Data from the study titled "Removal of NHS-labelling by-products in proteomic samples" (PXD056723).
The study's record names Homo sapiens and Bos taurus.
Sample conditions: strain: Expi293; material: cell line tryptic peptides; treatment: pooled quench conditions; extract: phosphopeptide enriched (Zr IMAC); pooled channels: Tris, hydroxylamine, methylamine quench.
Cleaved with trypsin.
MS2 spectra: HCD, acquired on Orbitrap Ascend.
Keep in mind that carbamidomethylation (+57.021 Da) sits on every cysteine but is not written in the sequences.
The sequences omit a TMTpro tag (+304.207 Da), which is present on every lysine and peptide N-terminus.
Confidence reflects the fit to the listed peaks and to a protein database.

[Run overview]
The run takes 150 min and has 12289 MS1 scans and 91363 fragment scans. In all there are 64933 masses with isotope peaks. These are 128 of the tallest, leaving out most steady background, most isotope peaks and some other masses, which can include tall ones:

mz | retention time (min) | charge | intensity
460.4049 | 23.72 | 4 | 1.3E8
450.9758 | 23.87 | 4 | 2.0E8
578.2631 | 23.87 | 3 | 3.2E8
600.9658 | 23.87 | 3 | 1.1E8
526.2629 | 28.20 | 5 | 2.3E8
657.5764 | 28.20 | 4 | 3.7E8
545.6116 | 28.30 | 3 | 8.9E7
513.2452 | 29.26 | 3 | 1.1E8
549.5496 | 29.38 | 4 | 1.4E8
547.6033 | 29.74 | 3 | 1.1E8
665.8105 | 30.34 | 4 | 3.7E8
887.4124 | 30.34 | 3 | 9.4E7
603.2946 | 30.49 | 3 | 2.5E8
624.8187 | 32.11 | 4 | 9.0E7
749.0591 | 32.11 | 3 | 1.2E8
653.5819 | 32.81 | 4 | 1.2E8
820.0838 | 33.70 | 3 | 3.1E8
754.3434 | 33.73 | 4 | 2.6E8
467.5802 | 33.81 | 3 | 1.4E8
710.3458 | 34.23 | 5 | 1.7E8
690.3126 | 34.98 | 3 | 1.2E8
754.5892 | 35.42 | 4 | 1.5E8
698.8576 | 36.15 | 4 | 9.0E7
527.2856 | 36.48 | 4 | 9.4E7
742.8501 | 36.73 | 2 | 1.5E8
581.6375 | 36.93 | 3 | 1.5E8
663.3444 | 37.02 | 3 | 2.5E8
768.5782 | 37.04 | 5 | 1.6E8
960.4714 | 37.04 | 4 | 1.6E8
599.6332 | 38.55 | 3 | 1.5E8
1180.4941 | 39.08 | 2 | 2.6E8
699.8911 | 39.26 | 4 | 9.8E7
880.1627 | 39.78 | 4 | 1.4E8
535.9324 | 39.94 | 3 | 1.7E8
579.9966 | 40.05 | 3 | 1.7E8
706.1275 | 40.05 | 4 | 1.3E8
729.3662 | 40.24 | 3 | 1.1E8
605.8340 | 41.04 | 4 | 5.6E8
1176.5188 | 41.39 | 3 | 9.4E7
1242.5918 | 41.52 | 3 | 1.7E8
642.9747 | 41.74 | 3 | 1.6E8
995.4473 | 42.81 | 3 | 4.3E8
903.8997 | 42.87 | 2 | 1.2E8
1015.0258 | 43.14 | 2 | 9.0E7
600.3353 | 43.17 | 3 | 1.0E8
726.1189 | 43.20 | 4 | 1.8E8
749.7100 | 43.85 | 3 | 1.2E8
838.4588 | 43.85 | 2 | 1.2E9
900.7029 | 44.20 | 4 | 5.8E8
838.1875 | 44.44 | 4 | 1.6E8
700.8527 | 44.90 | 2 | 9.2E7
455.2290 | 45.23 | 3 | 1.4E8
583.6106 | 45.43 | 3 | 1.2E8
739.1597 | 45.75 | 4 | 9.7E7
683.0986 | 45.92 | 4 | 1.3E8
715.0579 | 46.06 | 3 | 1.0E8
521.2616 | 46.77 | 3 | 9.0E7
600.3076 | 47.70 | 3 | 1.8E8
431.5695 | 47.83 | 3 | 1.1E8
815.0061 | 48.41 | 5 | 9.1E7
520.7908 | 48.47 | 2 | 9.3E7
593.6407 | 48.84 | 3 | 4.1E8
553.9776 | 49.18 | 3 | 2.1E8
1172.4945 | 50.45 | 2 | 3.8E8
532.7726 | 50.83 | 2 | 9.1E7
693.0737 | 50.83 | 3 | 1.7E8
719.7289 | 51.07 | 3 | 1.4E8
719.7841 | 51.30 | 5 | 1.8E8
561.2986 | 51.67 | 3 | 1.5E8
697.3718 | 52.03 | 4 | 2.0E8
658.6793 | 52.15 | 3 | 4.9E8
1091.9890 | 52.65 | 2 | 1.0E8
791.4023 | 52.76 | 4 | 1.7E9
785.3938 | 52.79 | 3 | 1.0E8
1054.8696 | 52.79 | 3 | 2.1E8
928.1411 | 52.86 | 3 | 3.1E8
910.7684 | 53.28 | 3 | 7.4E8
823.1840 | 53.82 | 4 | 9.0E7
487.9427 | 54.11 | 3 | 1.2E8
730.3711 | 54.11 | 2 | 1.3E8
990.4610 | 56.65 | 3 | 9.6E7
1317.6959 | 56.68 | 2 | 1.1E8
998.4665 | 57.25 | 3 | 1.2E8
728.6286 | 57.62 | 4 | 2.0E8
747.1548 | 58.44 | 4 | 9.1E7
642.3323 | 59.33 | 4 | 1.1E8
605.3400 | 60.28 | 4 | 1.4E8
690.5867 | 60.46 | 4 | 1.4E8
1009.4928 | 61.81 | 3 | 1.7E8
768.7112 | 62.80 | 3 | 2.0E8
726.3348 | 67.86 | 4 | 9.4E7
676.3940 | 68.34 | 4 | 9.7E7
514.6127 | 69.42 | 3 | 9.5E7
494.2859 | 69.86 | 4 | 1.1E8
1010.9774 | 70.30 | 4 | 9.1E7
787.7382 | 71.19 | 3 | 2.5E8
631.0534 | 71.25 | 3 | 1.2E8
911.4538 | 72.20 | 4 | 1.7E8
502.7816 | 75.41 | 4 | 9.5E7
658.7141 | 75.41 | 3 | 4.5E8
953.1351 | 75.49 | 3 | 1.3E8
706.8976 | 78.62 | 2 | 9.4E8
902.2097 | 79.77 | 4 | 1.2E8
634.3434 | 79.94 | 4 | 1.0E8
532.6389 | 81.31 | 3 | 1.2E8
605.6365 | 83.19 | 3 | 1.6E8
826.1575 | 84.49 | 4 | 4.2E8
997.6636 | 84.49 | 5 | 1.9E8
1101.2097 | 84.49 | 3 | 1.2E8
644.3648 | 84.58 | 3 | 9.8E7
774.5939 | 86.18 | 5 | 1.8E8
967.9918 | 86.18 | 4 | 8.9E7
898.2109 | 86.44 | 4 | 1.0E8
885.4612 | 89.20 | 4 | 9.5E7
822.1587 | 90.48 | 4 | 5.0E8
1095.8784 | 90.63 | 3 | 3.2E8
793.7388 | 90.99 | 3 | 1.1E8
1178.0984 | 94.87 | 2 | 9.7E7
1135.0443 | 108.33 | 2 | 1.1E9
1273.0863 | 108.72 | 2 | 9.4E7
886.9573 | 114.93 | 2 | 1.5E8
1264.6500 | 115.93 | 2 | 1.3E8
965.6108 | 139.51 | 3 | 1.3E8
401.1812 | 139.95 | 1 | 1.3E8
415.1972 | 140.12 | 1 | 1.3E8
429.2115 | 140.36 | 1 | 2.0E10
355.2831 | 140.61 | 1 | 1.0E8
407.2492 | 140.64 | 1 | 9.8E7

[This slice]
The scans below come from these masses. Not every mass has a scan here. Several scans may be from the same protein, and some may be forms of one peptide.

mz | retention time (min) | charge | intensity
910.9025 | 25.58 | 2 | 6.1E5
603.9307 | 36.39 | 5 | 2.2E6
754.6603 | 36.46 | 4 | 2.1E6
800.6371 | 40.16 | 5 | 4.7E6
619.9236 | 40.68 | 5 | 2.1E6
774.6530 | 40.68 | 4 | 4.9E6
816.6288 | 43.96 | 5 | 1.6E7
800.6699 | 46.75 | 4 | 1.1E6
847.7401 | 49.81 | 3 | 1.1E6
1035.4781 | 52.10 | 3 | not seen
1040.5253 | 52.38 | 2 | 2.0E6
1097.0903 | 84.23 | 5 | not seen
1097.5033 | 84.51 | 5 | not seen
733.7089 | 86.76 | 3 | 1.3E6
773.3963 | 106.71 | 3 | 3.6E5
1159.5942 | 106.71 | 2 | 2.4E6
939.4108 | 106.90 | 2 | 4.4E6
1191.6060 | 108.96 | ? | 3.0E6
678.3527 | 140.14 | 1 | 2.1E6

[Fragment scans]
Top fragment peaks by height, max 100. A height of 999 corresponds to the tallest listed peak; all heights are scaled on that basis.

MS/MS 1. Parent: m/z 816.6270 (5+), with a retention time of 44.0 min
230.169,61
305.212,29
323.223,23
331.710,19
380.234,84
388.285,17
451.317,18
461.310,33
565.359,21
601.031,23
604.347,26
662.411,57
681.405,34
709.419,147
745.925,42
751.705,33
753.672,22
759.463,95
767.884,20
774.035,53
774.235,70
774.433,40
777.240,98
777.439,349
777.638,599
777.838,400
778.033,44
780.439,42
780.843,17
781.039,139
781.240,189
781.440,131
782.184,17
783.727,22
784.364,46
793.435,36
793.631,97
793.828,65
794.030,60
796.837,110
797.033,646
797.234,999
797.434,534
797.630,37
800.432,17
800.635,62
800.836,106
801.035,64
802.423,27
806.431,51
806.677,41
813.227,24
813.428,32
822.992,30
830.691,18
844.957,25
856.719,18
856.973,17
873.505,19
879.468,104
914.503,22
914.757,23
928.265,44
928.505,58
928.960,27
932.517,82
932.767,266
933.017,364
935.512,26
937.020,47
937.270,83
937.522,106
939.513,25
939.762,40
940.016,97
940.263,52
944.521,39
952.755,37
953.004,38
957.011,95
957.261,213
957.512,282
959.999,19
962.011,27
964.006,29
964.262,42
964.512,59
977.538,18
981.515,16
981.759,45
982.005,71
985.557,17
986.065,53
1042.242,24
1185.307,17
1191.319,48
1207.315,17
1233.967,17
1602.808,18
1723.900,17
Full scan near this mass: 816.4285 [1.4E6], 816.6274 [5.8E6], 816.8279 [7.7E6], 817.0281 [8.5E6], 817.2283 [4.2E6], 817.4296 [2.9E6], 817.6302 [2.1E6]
Top hit: RPNKQEES[Phospho]ES[Phospho]PVERPLKENPPNK - 0.99
Source protein: SRSF protein kinase 1 (SRPK1, Q96SB4)
Peak labels: 305.212 tag ion | 331.710 y3^2 | 380.234 y4^2 | 451.317 y1 | 461.310 b1 | 565.359 y2 | 601.031 y10^3 | 662.411 y3 | 681.405 b6^2 | 709.419 y13^3 | 745.925 b7^2 | 759.463 y4 | 780.439 b8-H3PO4^2 | 797.033 parent-H3PO4^5 | 797.234 parent-H3PO4^5 isotope | 797.434 parent-H3PO4^5 2nd isotope | 797.630 parent-H3PO4^5 3rd isotope | 813.227 parent-NH3^5 | 813.428 parent-NH3^5 isotope | 822.992 y9^2 | 844.957 b9-H3PO4^2 | 873.505 y5

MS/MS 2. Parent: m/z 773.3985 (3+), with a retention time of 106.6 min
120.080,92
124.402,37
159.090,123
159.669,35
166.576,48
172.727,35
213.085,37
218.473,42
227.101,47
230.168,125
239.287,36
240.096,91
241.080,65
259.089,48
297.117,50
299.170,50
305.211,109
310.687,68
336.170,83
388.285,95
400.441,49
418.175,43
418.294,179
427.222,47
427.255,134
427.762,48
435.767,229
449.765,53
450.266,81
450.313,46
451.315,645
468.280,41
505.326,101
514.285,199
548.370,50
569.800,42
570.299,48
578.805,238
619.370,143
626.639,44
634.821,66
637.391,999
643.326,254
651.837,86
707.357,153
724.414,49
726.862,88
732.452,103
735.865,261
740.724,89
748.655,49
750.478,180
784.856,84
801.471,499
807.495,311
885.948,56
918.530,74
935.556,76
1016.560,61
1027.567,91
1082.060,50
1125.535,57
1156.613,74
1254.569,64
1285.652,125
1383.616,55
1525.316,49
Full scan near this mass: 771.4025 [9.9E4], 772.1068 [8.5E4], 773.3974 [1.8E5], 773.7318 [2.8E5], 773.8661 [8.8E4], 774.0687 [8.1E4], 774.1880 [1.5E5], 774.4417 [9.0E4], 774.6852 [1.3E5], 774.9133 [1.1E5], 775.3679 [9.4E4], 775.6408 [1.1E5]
Top hit: ISNLS[Phospho]PEEEQGLWK - 0.99
Source protein: Protein FAM76B (FAM76B, Q5HYJ3)
Peak labels: 159.090 immonium W | 227.101 internal PE | 241.080 internal EE-H2O | 259.089 internal EE | 299.170 internal QGL | 305.211 tag ion | 310.687 y2-NH3^2 | 418.294 b1 | 451.315 y1 | 468.280 y5^2 | 505.326 b2 | 619.370 b3 | 637.391 y2 | 732.452 b4 | 740.724 parent-H3PO4^3 | 750.478 y3 | 784.856 y10-H2O^2 | 801.471 b5-H3PO4 | 807.495 y4 | 918.530 y5-NH3 | 935.556 y5 | 1027.567 b7-H3PO4 | 1125.535 b7 | 1156.613 b8-H3PO4 | 1254.569 b8 | 1285.652 b9-H3PO4 | 1383.616 b9

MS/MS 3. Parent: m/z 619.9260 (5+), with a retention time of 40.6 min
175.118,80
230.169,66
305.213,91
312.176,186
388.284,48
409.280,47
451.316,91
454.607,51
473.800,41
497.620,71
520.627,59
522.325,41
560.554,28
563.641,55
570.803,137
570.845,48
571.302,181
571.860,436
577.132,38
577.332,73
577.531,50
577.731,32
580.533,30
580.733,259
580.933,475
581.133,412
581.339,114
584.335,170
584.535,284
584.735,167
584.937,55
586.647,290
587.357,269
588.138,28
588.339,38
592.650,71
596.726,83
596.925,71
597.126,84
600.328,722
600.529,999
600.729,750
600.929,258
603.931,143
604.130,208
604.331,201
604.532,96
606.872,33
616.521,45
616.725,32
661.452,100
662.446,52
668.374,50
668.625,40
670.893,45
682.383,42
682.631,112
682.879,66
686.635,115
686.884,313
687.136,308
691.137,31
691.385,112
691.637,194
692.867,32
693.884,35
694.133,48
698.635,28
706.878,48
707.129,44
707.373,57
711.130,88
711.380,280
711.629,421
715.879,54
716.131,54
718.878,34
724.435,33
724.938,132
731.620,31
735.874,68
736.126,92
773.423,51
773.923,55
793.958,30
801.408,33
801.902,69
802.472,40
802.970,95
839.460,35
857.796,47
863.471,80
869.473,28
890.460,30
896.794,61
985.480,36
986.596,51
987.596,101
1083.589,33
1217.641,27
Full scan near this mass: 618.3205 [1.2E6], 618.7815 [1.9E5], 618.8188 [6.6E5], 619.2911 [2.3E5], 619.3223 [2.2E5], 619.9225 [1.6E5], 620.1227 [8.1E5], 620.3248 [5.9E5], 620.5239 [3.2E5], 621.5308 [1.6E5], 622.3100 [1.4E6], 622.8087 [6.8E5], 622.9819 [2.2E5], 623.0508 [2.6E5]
Top hit: RPNKQEES[Phospho]ES[Phospho]PVERPLK - 0.98
Source protein: SRSF protein kinase 1 (SRPK1, Q96SB4)
Peak labels: 305.213 tag ion | 409.280 y4^2 | 451.316 y1 | 454.607 b6^3 | 473.800 y5^2 | 497.620 b7^3 | 571.860 y7^2 | 600.328 parent-H3PO4^5 | 600.529 parent-H3PO4^5 isotope | 600.729 parent-H3PO4^5 2nd isotope | 600.929 parent-H3PO4^5 3rd isotope | 616.521 parent-NH3^5 | 616.725 parent-NH3^5 isotope | 661.452 y3 | 670.893 y9-H3PO4^2

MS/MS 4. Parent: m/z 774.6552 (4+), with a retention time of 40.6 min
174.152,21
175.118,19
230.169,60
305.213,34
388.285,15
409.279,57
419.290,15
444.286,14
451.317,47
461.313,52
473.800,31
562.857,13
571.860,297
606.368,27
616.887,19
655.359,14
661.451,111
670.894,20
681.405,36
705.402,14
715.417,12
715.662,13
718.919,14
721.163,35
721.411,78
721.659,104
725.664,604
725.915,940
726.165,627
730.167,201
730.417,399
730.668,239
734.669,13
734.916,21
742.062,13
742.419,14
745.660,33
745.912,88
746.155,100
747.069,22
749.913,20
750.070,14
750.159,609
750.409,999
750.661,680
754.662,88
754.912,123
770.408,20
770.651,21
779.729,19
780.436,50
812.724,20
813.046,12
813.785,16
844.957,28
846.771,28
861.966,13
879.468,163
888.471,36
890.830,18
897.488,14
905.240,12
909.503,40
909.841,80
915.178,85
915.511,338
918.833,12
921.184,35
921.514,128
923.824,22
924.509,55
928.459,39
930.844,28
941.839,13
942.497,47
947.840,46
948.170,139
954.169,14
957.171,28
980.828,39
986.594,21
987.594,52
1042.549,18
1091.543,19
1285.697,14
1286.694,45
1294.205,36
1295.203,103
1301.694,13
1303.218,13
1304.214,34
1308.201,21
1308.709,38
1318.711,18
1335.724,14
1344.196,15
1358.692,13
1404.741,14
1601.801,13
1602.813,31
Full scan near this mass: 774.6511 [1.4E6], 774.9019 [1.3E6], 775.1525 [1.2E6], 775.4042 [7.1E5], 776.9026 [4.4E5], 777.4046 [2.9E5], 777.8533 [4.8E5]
The same neutral mass as scan 3, at another charge and at about the same time. The peaks in common include that scan's y1, y3, y4^2, y5^2 and y7^2.
Top hit: RPNKQEES[Phospho]ES[Phospho]PVERPLK - 0.99
Source protein: SRSF protein kinase 1 (SRPK1, Q96SB4)
Peak labels: 305.213 tag ion | 409.279 y4^2 | 451.317 y1 | 461.313 b1 | 473.800 y5^2 | 562.857 y7-H2O^2 | 571.860 y7^2 | 606.368 y8-H3PO4^2 | 616.887 b5^2 | 655.359 y8^2 | 661.451 y3 | 670.894 y9-H3PO4^2 | 681.405 b6^2 | 750.159 parent-H3PO4^4 | 750.409 parent-H3PO4^4 isotope | 750.661 parent-H3PO4^4 2nd isotope | 780.436 b8-H3PO4^2 | 844.957 b9-H3PO4^2 | 928.459 b10-H3PO4^2

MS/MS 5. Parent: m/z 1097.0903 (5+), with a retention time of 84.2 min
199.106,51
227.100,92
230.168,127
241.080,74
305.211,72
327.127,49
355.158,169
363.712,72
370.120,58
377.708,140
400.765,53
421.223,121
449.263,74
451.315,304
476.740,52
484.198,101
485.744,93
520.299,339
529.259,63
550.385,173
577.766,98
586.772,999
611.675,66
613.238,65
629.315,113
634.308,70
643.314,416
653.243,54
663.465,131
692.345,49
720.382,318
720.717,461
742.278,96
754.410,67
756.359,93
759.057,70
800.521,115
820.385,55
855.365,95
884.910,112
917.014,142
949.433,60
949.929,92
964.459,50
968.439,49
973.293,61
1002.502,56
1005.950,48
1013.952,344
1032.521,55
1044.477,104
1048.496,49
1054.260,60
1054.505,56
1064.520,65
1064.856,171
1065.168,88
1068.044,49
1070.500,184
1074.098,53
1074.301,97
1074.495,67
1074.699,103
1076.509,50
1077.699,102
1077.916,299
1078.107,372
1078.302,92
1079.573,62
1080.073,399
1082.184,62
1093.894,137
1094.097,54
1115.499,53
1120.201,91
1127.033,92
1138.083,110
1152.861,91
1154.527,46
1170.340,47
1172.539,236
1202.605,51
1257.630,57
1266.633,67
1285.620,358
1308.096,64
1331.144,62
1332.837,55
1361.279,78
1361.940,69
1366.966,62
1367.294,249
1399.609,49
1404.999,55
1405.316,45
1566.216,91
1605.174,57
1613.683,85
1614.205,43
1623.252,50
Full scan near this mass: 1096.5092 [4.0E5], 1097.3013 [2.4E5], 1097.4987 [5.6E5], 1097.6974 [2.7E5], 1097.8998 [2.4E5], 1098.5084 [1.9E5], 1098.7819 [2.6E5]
Top hit: GSAPHSESDLPEQEEEILGS[Phospho]DDDEQEDPNDYCKGGYHLVK - 0.95
Source protein: SRSF protein kinase 1 (SRPK1, Q96SB4)
Peak labels: 199.106 internal PE-CO | 227.100 internal PE | 305.211 tag ion | 327.127 internal DPN | 355.158 internal PEQ | 377.708 b5^2 | 400.765 y4^2 | 421.223 b6^2 | 449.263 b2 | 451.315 y1 | 476.740 b7-H2O^2 | 484.198 internal PEQE | 485.744 b7^2 | 520.299 b3 | 529.259 b8^2 | 550.385 y2 | 577.766 b9-H2O^2 | 586.772 b9^2 | 611.675 y10^3 | 613.238 internal PEQEE | 634.308 b10-H2O^2 | 643.314 b10^2 | 653.243 internal PHSESD | 663.465 y3 | 720.382 y13^3 | 720.717 y13^3 isotope | 742.278 internal PEQEEE | 754.410 b5 | 756.359 b12^2 | 800.521 y4 | 820.385 b13^2 | 884.910 b14^2 | 917.014 y10^2 | 949.433 b15^2 | 949.929 b15^2 isotope | 1013.952 b16^2 | 1070.500 b17^2 | 1080.073 y13^2 | 1127.033 b18^2 | 1154.527 b9-H2O | 1172.539 b9 | 1257.630 y16-NH3^2 | 1285.620 b10 | 1399.609 y30^3 | 1566.216 y22-H3PO4^2

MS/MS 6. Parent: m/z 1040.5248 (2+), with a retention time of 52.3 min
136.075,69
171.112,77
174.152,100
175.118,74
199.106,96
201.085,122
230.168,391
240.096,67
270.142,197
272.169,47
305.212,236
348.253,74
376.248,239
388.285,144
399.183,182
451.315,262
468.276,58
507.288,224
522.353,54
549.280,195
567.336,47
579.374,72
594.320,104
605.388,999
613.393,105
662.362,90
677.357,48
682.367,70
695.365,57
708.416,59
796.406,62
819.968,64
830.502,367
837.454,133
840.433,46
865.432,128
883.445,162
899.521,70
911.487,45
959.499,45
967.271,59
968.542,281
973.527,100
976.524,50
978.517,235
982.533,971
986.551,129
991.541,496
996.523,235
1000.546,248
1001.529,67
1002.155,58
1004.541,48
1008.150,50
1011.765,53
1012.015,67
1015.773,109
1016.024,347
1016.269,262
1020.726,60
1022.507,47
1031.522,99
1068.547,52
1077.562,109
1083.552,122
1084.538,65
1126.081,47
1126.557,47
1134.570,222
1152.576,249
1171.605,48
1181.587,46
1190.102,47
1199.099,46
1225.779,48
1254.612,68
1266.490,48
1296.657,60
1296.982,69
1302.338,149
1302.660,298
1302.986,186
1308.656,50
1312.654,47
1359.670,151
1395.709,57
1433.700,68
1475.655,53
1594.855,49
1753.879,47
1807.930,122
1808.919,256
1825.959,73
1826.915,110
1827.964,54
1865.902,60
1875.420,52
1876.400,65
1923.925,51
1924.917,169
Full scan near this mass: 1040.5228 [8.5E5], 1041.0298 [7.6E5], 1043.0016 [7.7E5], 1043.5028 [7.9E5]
Top hit: AMSTTSISS[Phospho]PQPGK - 0.99
Source protein: Drebrin-like protein (DBNL, Q9UJU6)
Peak labels: 305.212 tag ion | 348.253 a1 | 376.248 b1 | 451.315 y1 | 507.288 b2 | 594.320 b3 | 605.388 y3 | 677.357 b4-H2O | 695.365 b4 | 796.406 b5 | 830.502 y5 | 865.432 b6-H2O | 883.445 b6 | 899.521 y6-H3PO4 | 978.517 b7-H2O | 986.551 y7-H3PO4 | 991.541 parent-H3PO4^2 | 996.523 b7 | 1031.522 parent-H2O^2 | 1083.552 b8 | 1084.538 y7 | 1152.576 b9-H3PO4 | 1475.655 b11

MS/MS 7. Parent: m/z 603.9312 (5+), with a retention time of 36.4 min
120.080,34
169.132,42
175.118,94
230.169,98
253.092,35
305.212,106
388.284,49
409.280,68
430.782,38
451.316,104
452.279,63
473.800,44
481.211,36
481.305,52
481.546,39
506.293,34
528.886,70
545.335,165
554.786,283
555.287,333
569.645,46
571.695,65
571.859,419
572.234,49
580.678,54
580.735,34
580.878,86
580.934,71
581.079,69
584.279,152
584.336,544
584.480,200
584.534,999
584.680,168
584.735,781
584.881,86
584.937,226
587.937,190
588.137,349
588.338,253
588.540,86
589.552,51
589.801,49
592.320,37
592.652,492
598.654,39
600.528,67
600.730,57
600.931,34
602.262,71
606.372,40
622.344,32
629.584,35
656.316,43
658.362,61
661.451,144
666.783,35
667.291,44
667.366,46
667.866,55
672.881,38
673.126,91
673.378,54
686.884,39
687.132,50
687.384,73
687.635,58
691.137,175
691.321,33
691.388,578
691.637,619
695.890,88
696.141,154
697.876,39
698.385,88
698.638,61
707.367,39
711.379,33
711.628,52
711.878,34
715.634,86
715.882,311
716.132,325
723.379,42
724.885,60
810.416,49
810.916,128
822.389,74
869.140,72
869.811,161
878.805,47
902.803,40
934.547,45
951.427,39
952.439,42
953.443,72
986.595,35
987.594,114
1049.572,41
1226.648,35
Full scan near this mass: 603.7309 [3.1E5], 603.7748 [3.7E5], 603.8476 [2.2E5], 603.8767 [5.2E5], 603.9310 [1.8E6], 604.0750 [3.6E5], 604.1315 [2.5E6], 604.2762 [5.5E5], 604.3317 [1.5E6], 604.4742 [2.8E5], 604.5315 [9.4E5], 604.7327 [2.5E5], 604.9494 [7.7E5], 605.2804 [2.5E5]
Compared with scan 4, the neutral mass is about 79.97 Da lighter. Recurring here: that scan's y1, y3, y4^2, y5^2 and y7^2.
Top hit: RPNKQEESES[Phospho]PVERPLK - 0.85; or other - 0.15
Source protein: SRSF protein kinase 1 (SRPK1, Q96SB4)
Peak labels: 305.212 tag ion | 409.280 y4^2 | 451.316 y1 | 473.800 y5^2 | 569.645 b9^3 | 571.859 y7^2 | 584.336 parent-H3PO4^5 | 584.534 parent-H3PO4^5 isotope | 584.735 parent-H3PO4^5 2nd isotope | 584.937 parent-H3PO4^5 3rd isotope | 600.528 parent-NH3^5 | 600.730 parent-NH3^5 isotope | 600.931 parent-NH3^5 2nd isotope | 606.372 y8-H3PO4^2 | 661.451 y3

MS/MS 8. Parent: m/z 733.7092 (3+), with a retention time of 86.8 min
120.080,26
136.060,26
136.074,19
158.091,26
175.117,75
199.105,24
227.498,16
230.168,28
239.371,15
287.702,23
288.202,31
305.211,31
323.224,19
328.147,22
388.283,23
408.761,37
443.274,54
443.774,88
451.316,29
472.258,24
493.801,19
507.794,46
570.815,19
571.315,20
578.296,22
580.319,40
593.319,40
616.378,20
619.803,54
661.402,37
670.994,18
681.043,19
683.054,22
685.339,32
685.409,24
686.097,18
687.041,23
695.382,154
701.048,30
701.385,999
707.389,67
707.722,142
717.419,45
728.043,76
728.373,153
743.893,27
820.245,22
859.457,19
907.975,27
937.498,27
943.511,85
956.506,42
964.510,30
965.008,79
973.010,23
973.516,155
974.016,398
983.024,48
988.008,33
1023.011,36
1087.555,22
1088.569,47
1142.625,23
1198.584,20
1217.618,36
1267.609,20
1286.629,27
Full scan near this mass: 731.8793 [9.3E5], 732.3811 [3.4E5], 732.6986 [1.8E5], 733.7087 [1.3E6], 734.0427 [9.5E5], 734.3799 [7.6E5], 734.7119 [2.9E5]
Top hit: LRLES[Phospho]EGSPETLTNLR - 0.98
Source protein: Very-long-chain (3R)-3-hydroxyacyl-CoA dehydratase 3 (HACD3, Q9P035)
Peak labels: 158.091 y1-NH3 | 175.117 y1 | 287.702 b2^2 | 288.202 y2 | 305.211 tag ion | 408.761 b4^2 | 443.274 b5-H3PO4^2 | 472.258 y8^2 | 507.794 b6-H3PO4^2 | 616.378 y5 | 619.803 b8-H2O^2 | 701.048 parent-H3PO4^3 | 717.419 y6 | 728.043 parent-NH3^3 | 728.373 parent-NH3^3 isotope | 943.511 y8 | 1087.555 y10 | 1198.584 y11-H2O

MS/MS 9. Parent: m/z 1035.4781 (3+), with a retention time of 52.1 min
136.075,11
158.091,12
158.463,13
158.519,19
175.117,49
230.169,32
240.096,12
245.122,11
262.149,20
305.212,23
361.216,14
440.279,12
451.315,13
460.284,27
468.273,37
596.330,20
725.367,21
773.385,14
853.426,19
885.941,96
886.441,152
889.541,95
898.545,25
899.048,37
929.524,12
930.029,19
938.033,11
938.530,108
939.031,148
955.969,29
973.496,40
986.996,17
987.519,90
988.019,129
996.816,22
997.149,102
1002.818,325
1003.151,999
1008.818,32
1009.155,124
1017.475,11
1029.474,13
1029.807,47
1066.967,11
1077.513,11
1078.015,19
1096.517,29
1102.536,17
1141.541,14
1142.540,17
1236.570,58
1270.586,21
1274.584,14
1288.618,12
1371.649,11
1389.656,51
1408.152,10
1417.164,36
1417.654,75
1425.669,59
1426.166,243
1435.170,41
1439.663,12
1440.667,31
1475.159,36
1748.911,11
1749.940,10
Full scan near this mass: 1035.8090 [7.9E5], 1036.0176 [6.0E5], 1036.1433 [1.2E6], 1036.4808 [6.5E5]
Top hit: YQEQGGEAS[Phospho]PQRTWEQQQEVVSR - 0.99
Source protein: Drebrin-like protein (DBNL, Q9UJU6)
Peak labels: 136.075 immonium Y | 158.091 y1-NH3 | 175.117 y1 | 245.122 y2-NH3 | 262.149 y2 | 305.212 tag ion | 361.216 y3 | 440.279 a1 | 460.284 y4 | 468.273 b1 | 596.330 b2 | 725.367 b3 | 773.385 y12^2 | 853.426 b4 | 885.941 y14^2 | 886.441 y14^2 isotope | 955.969 y16-H3PO4^2 | 973.496 y8 | 1002.818 parent-H3PO4^3 | 1003.151 parent-H3PO4^3 isotope | 1017.475 b15-H3PO4^2 | 1029.474 parent-H2O^3 | 1029.807 parent-NH3^3 | 1077.513 y19-H3PO4^2 | 1078.015 y19-H3PO4^2 isotope | 1096.517 b7 | 1102.536 y9 | 1141.541 y20-H3PO4^2 | 1236.570 b9-H3PO4 | 1288.618 y10 | 1371.649 y11-H2O | 1389.656 y11

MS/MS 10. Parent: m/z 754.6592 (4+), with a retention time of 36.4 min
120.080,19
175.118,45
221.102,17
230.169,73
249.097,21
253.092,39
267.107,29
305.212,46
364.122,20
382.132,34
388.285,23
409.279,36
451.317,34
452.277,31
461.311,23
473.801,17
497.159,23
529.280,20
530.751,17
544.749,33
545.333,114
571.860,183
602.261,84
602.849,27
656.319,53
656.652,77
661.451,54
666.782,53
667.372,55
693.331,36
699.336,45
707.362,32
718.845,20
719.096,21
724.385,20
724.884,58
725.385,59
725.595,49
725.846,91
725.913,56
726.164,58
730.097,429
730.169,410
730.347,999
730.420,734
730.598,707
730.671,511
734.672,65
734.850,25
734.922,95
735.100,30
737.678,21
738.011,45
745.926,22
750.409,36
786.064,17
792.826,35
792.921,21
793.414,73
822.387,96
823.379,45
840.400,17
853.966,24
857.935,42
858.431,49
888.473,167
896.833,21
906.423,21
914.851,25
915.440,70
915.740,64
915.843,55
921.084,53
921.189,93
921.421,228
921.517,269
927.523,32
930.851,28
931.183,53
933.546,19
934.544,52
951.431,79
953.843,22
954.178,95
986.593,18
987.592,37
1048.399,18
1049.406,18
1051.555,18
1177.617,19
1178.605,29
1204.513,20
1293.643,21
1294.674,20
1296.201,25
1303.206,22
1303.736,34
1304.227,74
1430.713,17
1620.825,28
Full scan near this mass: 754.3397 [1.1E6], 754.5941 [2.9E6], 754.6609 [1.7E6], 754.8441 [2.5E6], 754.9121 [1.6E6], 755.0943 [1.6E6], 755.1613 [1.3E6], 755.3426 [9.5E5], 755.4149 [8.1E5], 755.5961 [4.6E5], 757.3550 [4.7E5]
The same neutral mass as scan 7, at another charge and at about the same time. The peaks in common include that scan's y1, y3, y4^2, y5^2 and y7^2.
Top hit: RPNKQEESES[Phospho]PVERPLK - 0.85; or other - 0.15
Source protein: SRSF protein kinase 1 (SRPK1, Q96SB4)
Peak labels: 305.212 tag ion | 409.279 y4^2 | 451.317 y1 | 461.311 b1 | 473.801 y5^2 | 571.860 y7^2 | 661.451 y3 | 730.169 parent-H3PO4^4 | 730.420 parent-H3PO4^4 isotope | 730.671 parent-H3PO4^4 2nd isotope | 745.926 b7^2 | 750.409 parent-NH3^4 | 853.966 b9^2 | 888.473 b10-H3PO4^2

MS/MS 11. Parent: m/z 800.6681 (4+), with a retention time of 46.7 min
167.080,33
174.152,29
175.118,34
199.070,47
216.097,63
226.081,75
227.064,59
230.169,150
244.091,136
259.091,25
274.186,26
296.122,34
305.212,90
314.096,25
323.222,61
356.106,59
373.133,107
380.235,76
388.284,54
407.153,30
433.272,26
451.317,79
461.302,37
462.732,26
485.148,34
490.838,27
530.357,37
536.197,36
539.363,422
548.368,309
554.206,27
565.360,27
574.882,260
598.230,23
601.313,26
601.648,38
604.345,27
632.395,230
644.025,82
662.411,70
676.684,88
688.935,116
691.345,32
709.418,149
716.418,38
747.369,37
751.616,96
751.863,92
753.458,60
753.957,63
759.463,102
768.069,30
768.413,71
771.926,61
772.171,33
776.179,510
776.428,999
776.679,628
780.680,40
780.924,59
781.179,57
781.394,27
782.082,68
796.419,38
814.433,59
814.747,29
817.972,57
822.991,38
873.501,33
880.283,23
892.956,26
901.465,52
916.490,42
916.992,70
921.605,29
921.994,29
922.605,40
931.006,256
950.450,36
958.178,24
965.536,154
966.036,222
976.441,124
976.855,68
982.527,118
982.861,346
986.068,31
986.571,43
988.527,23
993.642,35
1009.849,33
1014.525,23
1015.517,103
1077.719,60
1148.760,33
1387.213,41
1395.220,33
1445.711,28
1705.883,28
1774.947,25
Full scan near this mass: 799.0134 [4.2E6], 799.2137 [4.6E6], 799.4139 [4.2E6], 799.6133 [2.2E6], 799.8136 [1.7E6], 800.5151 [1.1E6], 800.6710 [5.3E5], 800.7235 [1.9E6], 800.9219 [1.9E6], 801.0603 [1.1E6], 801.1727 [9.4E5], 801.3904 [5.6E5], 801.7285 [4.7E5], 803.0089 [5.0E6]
Relative to scan 1, the neutral mass is about 879.46 Da lighter. Shared peaks include scan 1's y1, y2, y3, y4, y4^2, y5, y9^2 and y13^3.
Top hit: QEESES[Phospho]PVERPLKENPPNK - 0.75; or QEES[Phospho]ESPVERPLKENPPNK - 0.15
Positional isomers that this scan does not fully resolve.
Source protein: SRSF protein kinase 1 (SRPK1, Q96SB4)
Peak labels (first sequence): 305.212 tag ion | 380.235 y4^2 | 433.272 b1 | 451.317 y1 | 565.360 y2 | 662.411 y3 | 709.418 y13^3 | 759.463 y4 | 776.179 parent-H3PO4^4 | 776.428 parent-H3PO4^4 isotope | 776.679 parent-H3PO4^4 2nd isotope | 796.419 parent-NH3^4 | 822.991 y9^2 | 873.501 y5 | 976.441 b6-H3PO4

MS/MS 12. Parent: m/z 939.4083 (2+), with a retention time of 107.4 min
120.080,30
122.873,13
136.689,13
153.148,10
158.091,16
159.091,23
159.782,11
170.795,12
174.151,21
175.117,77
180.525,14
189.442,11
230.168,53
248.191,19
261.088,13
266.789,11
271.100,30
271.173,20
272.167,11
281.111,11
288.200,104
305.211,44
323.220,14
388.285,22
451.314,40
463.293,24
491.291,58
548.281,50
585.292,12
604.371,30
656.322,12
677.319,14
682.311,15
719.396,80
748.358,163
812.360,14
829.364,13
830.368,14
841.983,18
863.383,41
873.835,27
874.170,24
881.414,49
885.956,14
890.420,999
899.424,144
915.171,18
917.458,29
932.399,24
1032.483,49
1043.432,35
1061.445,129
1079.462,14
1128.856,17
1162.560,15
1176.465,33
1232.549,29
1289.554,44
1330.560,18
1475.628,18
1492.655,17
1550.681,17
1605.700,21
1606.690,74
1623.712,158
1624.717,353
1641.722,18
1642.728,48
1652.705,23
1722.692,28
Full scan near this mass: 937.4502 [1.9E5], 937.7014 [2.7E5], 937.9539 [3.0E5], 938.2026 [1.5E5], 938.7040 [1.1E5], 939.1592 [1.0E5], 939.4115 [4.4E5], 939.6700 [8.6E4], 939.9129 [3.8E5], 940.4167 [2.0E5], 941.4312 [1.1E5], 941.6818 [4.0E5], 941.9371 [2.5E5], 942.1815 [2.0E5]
Top hit: WLDES[Phospho]DAEMELR - 0.99
Source protein: Very-long-chain (3R)-3-hydroxyacyl-CoA dehydratase 3 (HACD3, Q9P035)
Peak labels: 158.091 y1-NH3 | 159.091 immonium W | 175.117 y1 | 261.088 internal EM | 271.173 y2-NH3 | 288.200 y2 | 305.211 tag ion | 463.293 a1 | 491.291 b1 | 548.281 y4 | 604.371 b2 | 677.319 y5 | 719.396 b3 | 748.358 y6 | 863.383 y7 | 890.420 parent-H3PO4^2 | 917.458 b5-H3PO4 | 932.399 y8-H3PO4 | 1032.483 b6-H3PO4 | 1061.445 y9-H3PO4 | 1176.465 y10-H3PO4 | 1289.554 y11-H3PO4 | 1492.655 b10-H3PO4

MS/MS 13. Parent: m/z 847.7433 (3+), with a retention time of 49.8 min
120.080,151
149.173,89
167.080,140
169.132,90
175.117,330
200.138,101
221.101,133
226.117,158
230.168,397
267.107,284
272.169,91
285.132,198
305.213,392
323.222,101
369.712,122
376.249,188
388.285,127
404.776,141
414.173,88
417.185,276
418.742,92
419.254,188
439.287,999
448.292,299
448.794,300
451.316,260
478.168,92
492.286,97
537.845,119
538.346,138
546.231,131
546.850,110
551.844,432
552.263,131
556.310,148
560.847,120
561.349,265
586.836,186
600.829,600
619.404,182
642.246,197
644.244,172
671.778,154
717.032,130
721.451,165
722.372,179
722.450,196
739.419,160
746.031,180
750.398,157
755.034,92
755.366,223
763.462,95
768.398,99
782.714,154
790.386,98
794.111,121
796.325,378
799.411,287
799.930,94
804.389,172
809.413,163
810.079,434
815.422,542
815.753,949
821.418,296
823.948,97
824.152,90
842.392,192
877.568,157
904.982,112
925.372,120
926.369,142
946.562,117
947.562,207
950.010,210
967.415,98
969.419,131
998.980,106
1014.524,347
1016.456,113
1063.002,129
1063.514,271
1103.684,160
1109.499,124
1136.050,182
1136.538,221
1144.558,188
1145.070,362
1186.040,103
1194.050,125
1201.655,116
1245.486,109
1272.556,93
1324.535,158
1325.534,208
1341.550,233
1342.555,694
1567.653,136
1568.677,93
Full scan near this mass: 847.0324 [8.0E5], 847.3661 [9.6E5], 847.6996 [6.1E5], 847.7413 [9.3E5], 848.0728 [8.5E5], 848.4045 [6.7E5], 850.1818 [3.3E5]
Top hit: no peptide assigned

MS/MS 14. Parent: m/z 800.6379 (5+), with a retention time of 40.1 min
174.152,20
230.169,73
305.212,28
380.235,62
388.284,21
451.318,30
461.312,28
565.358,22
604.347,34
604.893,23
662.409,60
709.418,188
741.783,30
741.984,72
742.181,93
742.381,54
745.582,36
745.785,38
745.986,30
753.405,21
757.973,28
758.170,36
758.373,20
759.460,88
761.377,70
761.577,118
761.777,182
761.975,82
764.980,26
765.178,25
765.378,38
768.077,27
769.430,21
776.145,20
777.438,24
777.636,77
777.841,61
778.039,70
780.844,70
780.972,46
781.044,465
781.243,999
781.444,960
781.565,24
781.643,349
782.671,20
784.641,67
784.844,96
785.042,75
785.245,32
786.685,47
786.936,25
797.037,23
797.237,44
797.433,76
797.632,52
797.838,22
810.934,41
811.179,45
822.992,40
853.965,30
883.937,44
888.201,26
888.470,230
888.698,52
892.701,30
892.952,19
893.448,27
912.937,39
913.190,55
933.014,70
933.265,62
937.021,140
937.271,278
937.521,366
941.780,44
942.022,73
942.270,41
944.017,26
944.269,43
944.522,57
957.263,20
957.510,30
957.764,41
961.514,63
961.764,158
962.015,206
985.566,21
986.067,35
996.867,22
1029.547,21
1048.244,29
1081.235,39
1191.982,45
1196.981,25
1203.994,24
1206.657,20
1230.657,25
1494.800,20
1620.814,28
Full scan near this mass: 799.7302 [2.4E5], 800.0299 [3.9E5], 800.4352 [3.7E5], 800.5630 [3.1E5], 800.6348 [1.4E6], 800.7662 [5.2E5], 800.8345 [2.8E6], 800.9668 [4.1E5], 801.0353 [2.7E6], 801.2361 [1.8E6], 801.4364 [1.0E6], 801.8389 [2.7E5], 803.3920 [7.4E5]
Compared with scan 1, the neutral mass is about 79.95 Da lighter. Shared peaks include that scan's b1, y1, y2, y3, y4, y4^2, y9^2 and y13^3.
Top hit: RPNKQEESES[Phospho]PVERPLKENPPNK - 0.85; or other - 0.15
Source protein: SRSF protein kinase 1 (SRPK1, Q96SB4)
Peak labels: 305.212 tag ion | 380.235 y4^2 | 451.318 y1 | 461.312 b1 | 565.358 y2 | 662.409 y3 | 709.418 y13^3 | 759.460 y4 | 781.044 parent-H3PO4^5 | 781.243 parent-H3PO4^5 isotope | 781.444 parent-H3PO4^5 2nd isotope | 781.643 parent-H3PO4^5 3rd isotope | 797.037 parent-H2O^5 | 797.237 parent-NH3^5 | 797.433 parent-NH3^5 isotope | 797.632 parent-NH3^5 2nd isotope | 797.838 parent-NH3^5 3rd isotope | 822.992 y9^2 | 853.965 b9^2 | 888.470 b10-H3PO4^2

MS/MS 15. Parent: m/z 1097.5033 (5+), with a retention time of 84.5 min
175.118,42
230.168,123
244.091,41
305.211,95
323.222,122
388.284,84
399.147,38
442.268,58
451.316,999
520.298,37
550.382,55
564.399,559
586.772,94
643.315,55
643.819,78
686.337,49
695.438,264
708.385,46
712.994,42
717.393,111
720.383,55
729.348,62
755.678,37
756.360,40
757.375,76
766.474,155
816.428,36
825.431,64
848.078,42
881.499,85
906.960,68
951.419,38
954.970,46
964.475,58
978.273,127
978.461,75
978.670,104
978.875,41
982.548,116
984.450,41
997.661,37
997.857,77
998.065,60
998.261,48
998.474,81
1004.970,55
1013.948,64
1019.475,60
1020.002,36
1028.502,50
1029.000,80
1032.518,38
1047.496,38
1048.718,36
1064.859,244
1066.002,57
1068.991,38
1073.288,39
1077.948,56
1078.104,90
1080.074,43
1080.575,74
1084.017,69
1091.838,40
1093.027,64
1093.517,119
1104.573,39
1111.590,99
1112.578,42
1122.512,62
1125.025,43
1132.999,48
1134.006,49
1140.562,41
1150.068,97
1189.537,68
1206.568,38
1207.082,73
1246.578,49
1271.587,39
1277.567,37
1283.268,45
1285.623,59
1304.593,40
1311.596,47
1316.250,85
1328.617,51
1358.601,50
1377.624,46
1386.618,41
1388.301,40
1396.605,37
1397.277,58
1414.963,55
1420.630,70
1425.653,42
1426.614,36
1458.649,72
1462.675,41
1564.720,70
Top hit: GSAPHSESDLPEQEEEILGS[Phospho]DDDEQEDPNDYCKGGYHLVK picked at isotope +2 - 0.30; or GSAPHSESDLPEQEEEILGSDDDEQEDPNDYCKGGY[Phospho]HLVK picked at isotope +2 - 0.15; or GSAPHSESDLPEQEEEILGSDDDEQEDPNDY[Phospho]CKGGYHLVK picked at isotope +2 - 0.10; or other - 0.45
Positional isomers that this scan does not fully resolve.
Source protein: SRSF protein kinase 1 (SRPK1, Q96SB4), if the peptide is right
Peak labels (first sequence): 305.211 tag ion | 451.316 y1 | 520.298 b3 | 550.382 y2 | 586.772 b9^2 | 643.315 b10^2 | 643.819 b10^2 isotope | 720.383 y13^3 | 756.360 b12^2 | 1013.948 b16^2 | 1080.074 y13^2 | 1080.575 y13^2 isotope | 1285.623 b10

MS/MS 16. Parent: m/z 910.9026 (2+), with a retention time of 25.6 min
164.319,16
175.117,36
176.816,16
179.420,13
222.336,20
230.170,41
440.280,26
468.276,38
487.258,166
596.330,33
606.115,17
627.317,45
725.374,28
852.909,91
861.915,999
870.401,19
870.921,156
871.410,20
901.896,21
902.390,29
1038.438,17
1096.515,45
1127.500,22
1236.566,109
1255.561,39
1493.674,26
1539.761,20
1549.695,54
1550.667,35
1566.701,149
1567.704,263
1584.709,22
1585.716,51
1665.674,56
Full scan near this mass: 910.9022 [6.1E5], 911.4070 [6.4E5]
Top hit: YQEQGGEAS[Phospho]PQSR - 0.99
Source protein: a variant or close relative of Drebrin-like protein (DBNL, Q9UJU6)
Peak labels: 175.117 y1 | 440.280 a1 | 468.276 b1 | 487.258 y4 | 596.330 b2 | 627.317 y6-H3PO4 | 725.374 b3 | 861.915 parent-H3PO4^2 | 870.401 y9-H3PO4 | 871.410 y9-H3PO4 isotope | 901.896 parent-H2O^2 | 902.390 parent-NH3^2 | 1096.515 b7 | 1127.500 y11-H3PO4 | 1236.566 b9-H3PO4 | 1255.561 y12-H3PO4

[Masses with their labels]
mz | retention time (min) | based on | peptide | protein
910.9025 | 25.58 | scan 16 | YQEQGGEAS[Phospho]PQSR | a variant or close relative of DBNL
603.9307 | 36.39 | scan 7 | RPNKQEESES[Phospho]PVERPLK | SRPK1
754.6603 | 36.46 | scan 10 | RPNKQEESES[Phospho]PVERPLK | SRPK1
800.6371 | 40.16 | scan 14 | RPNKQEESES[Phospho]PVERPLKENPPNK | SRPK1
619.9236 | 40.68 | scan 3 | RPNKQEES[Phospho]ES[Phospho]PVERPLK | SRPK1
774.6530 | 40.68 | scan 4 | RPNKQEES[Phospho]ES[Phospho]PVERPLK | SRPK1
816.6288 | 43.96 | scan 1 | RPNKQEES[Phospho]ES[Phospho]PVERPLKENPPNK | SRPK1
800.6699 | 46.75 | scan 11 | QEESES[Phospho]PVERPLKENPPNK (site uncertain) | SRPK1
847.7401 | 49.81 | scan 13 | unknown | -
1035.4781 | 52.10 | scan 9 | YQEQGGEAS[Phospho]PQRTWEQQQEVVSR | DBNL
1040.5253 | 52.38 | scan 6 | AMSTTSISS[Phospho]PQPGK | DBNL
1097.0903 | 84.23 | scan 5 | GSAPHSESDLPEQEEEILGS[Phospho]DDDEQEDPNDYCKGGYHLVK | SRPK1
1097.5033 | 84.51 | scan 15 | GSAPHSESDLPEQEEEILGS[Phospho]DDDEQEDPNDYCKGGYHLVK picked at isotope +2 (only a guess) | SRPK1, if the peptide is right
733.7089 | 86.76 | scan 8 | LRLES[Phospho]EGSPETLTNLR | HACD3
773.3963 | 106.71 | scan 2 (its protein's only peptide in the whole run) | ISNLS[Phospho]PEEEQGLWK | FAM76B (rests on one peptide)
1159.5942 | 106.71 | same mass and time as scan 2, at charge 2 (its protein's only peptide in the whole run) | ISNLS[Phospho]PEEEQGLWK | FAM76B (rests on one peptide)
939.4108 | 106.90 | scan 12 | WLDES[Phospho]DAEMELR | HACD3
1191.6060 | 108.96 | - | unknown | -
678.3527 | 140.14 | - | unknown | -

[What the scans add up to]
- Scans 1, 3, 4, 5, 7, 10, 11 and 14: 4 peptides of SRSF protein kinase 1 (SRPK1, Q96SB4). These scans cover residues 32-71 and 302-324 of its 655 residues. Scan 15 may belong here too.
- Scans 6, 9 and 16: 3 peptides of Drebrin-like protein (DBNL, Q9UJU6) or of its close relatives.
- Scans 8 and 12: 2 peptides of Very-long-chain (3R)-3-hydroxyacyl-CoA dehydratase 3 (HACD3, Q9P035). These scans cover residues 110-121 and 131-146 of its 362 residues.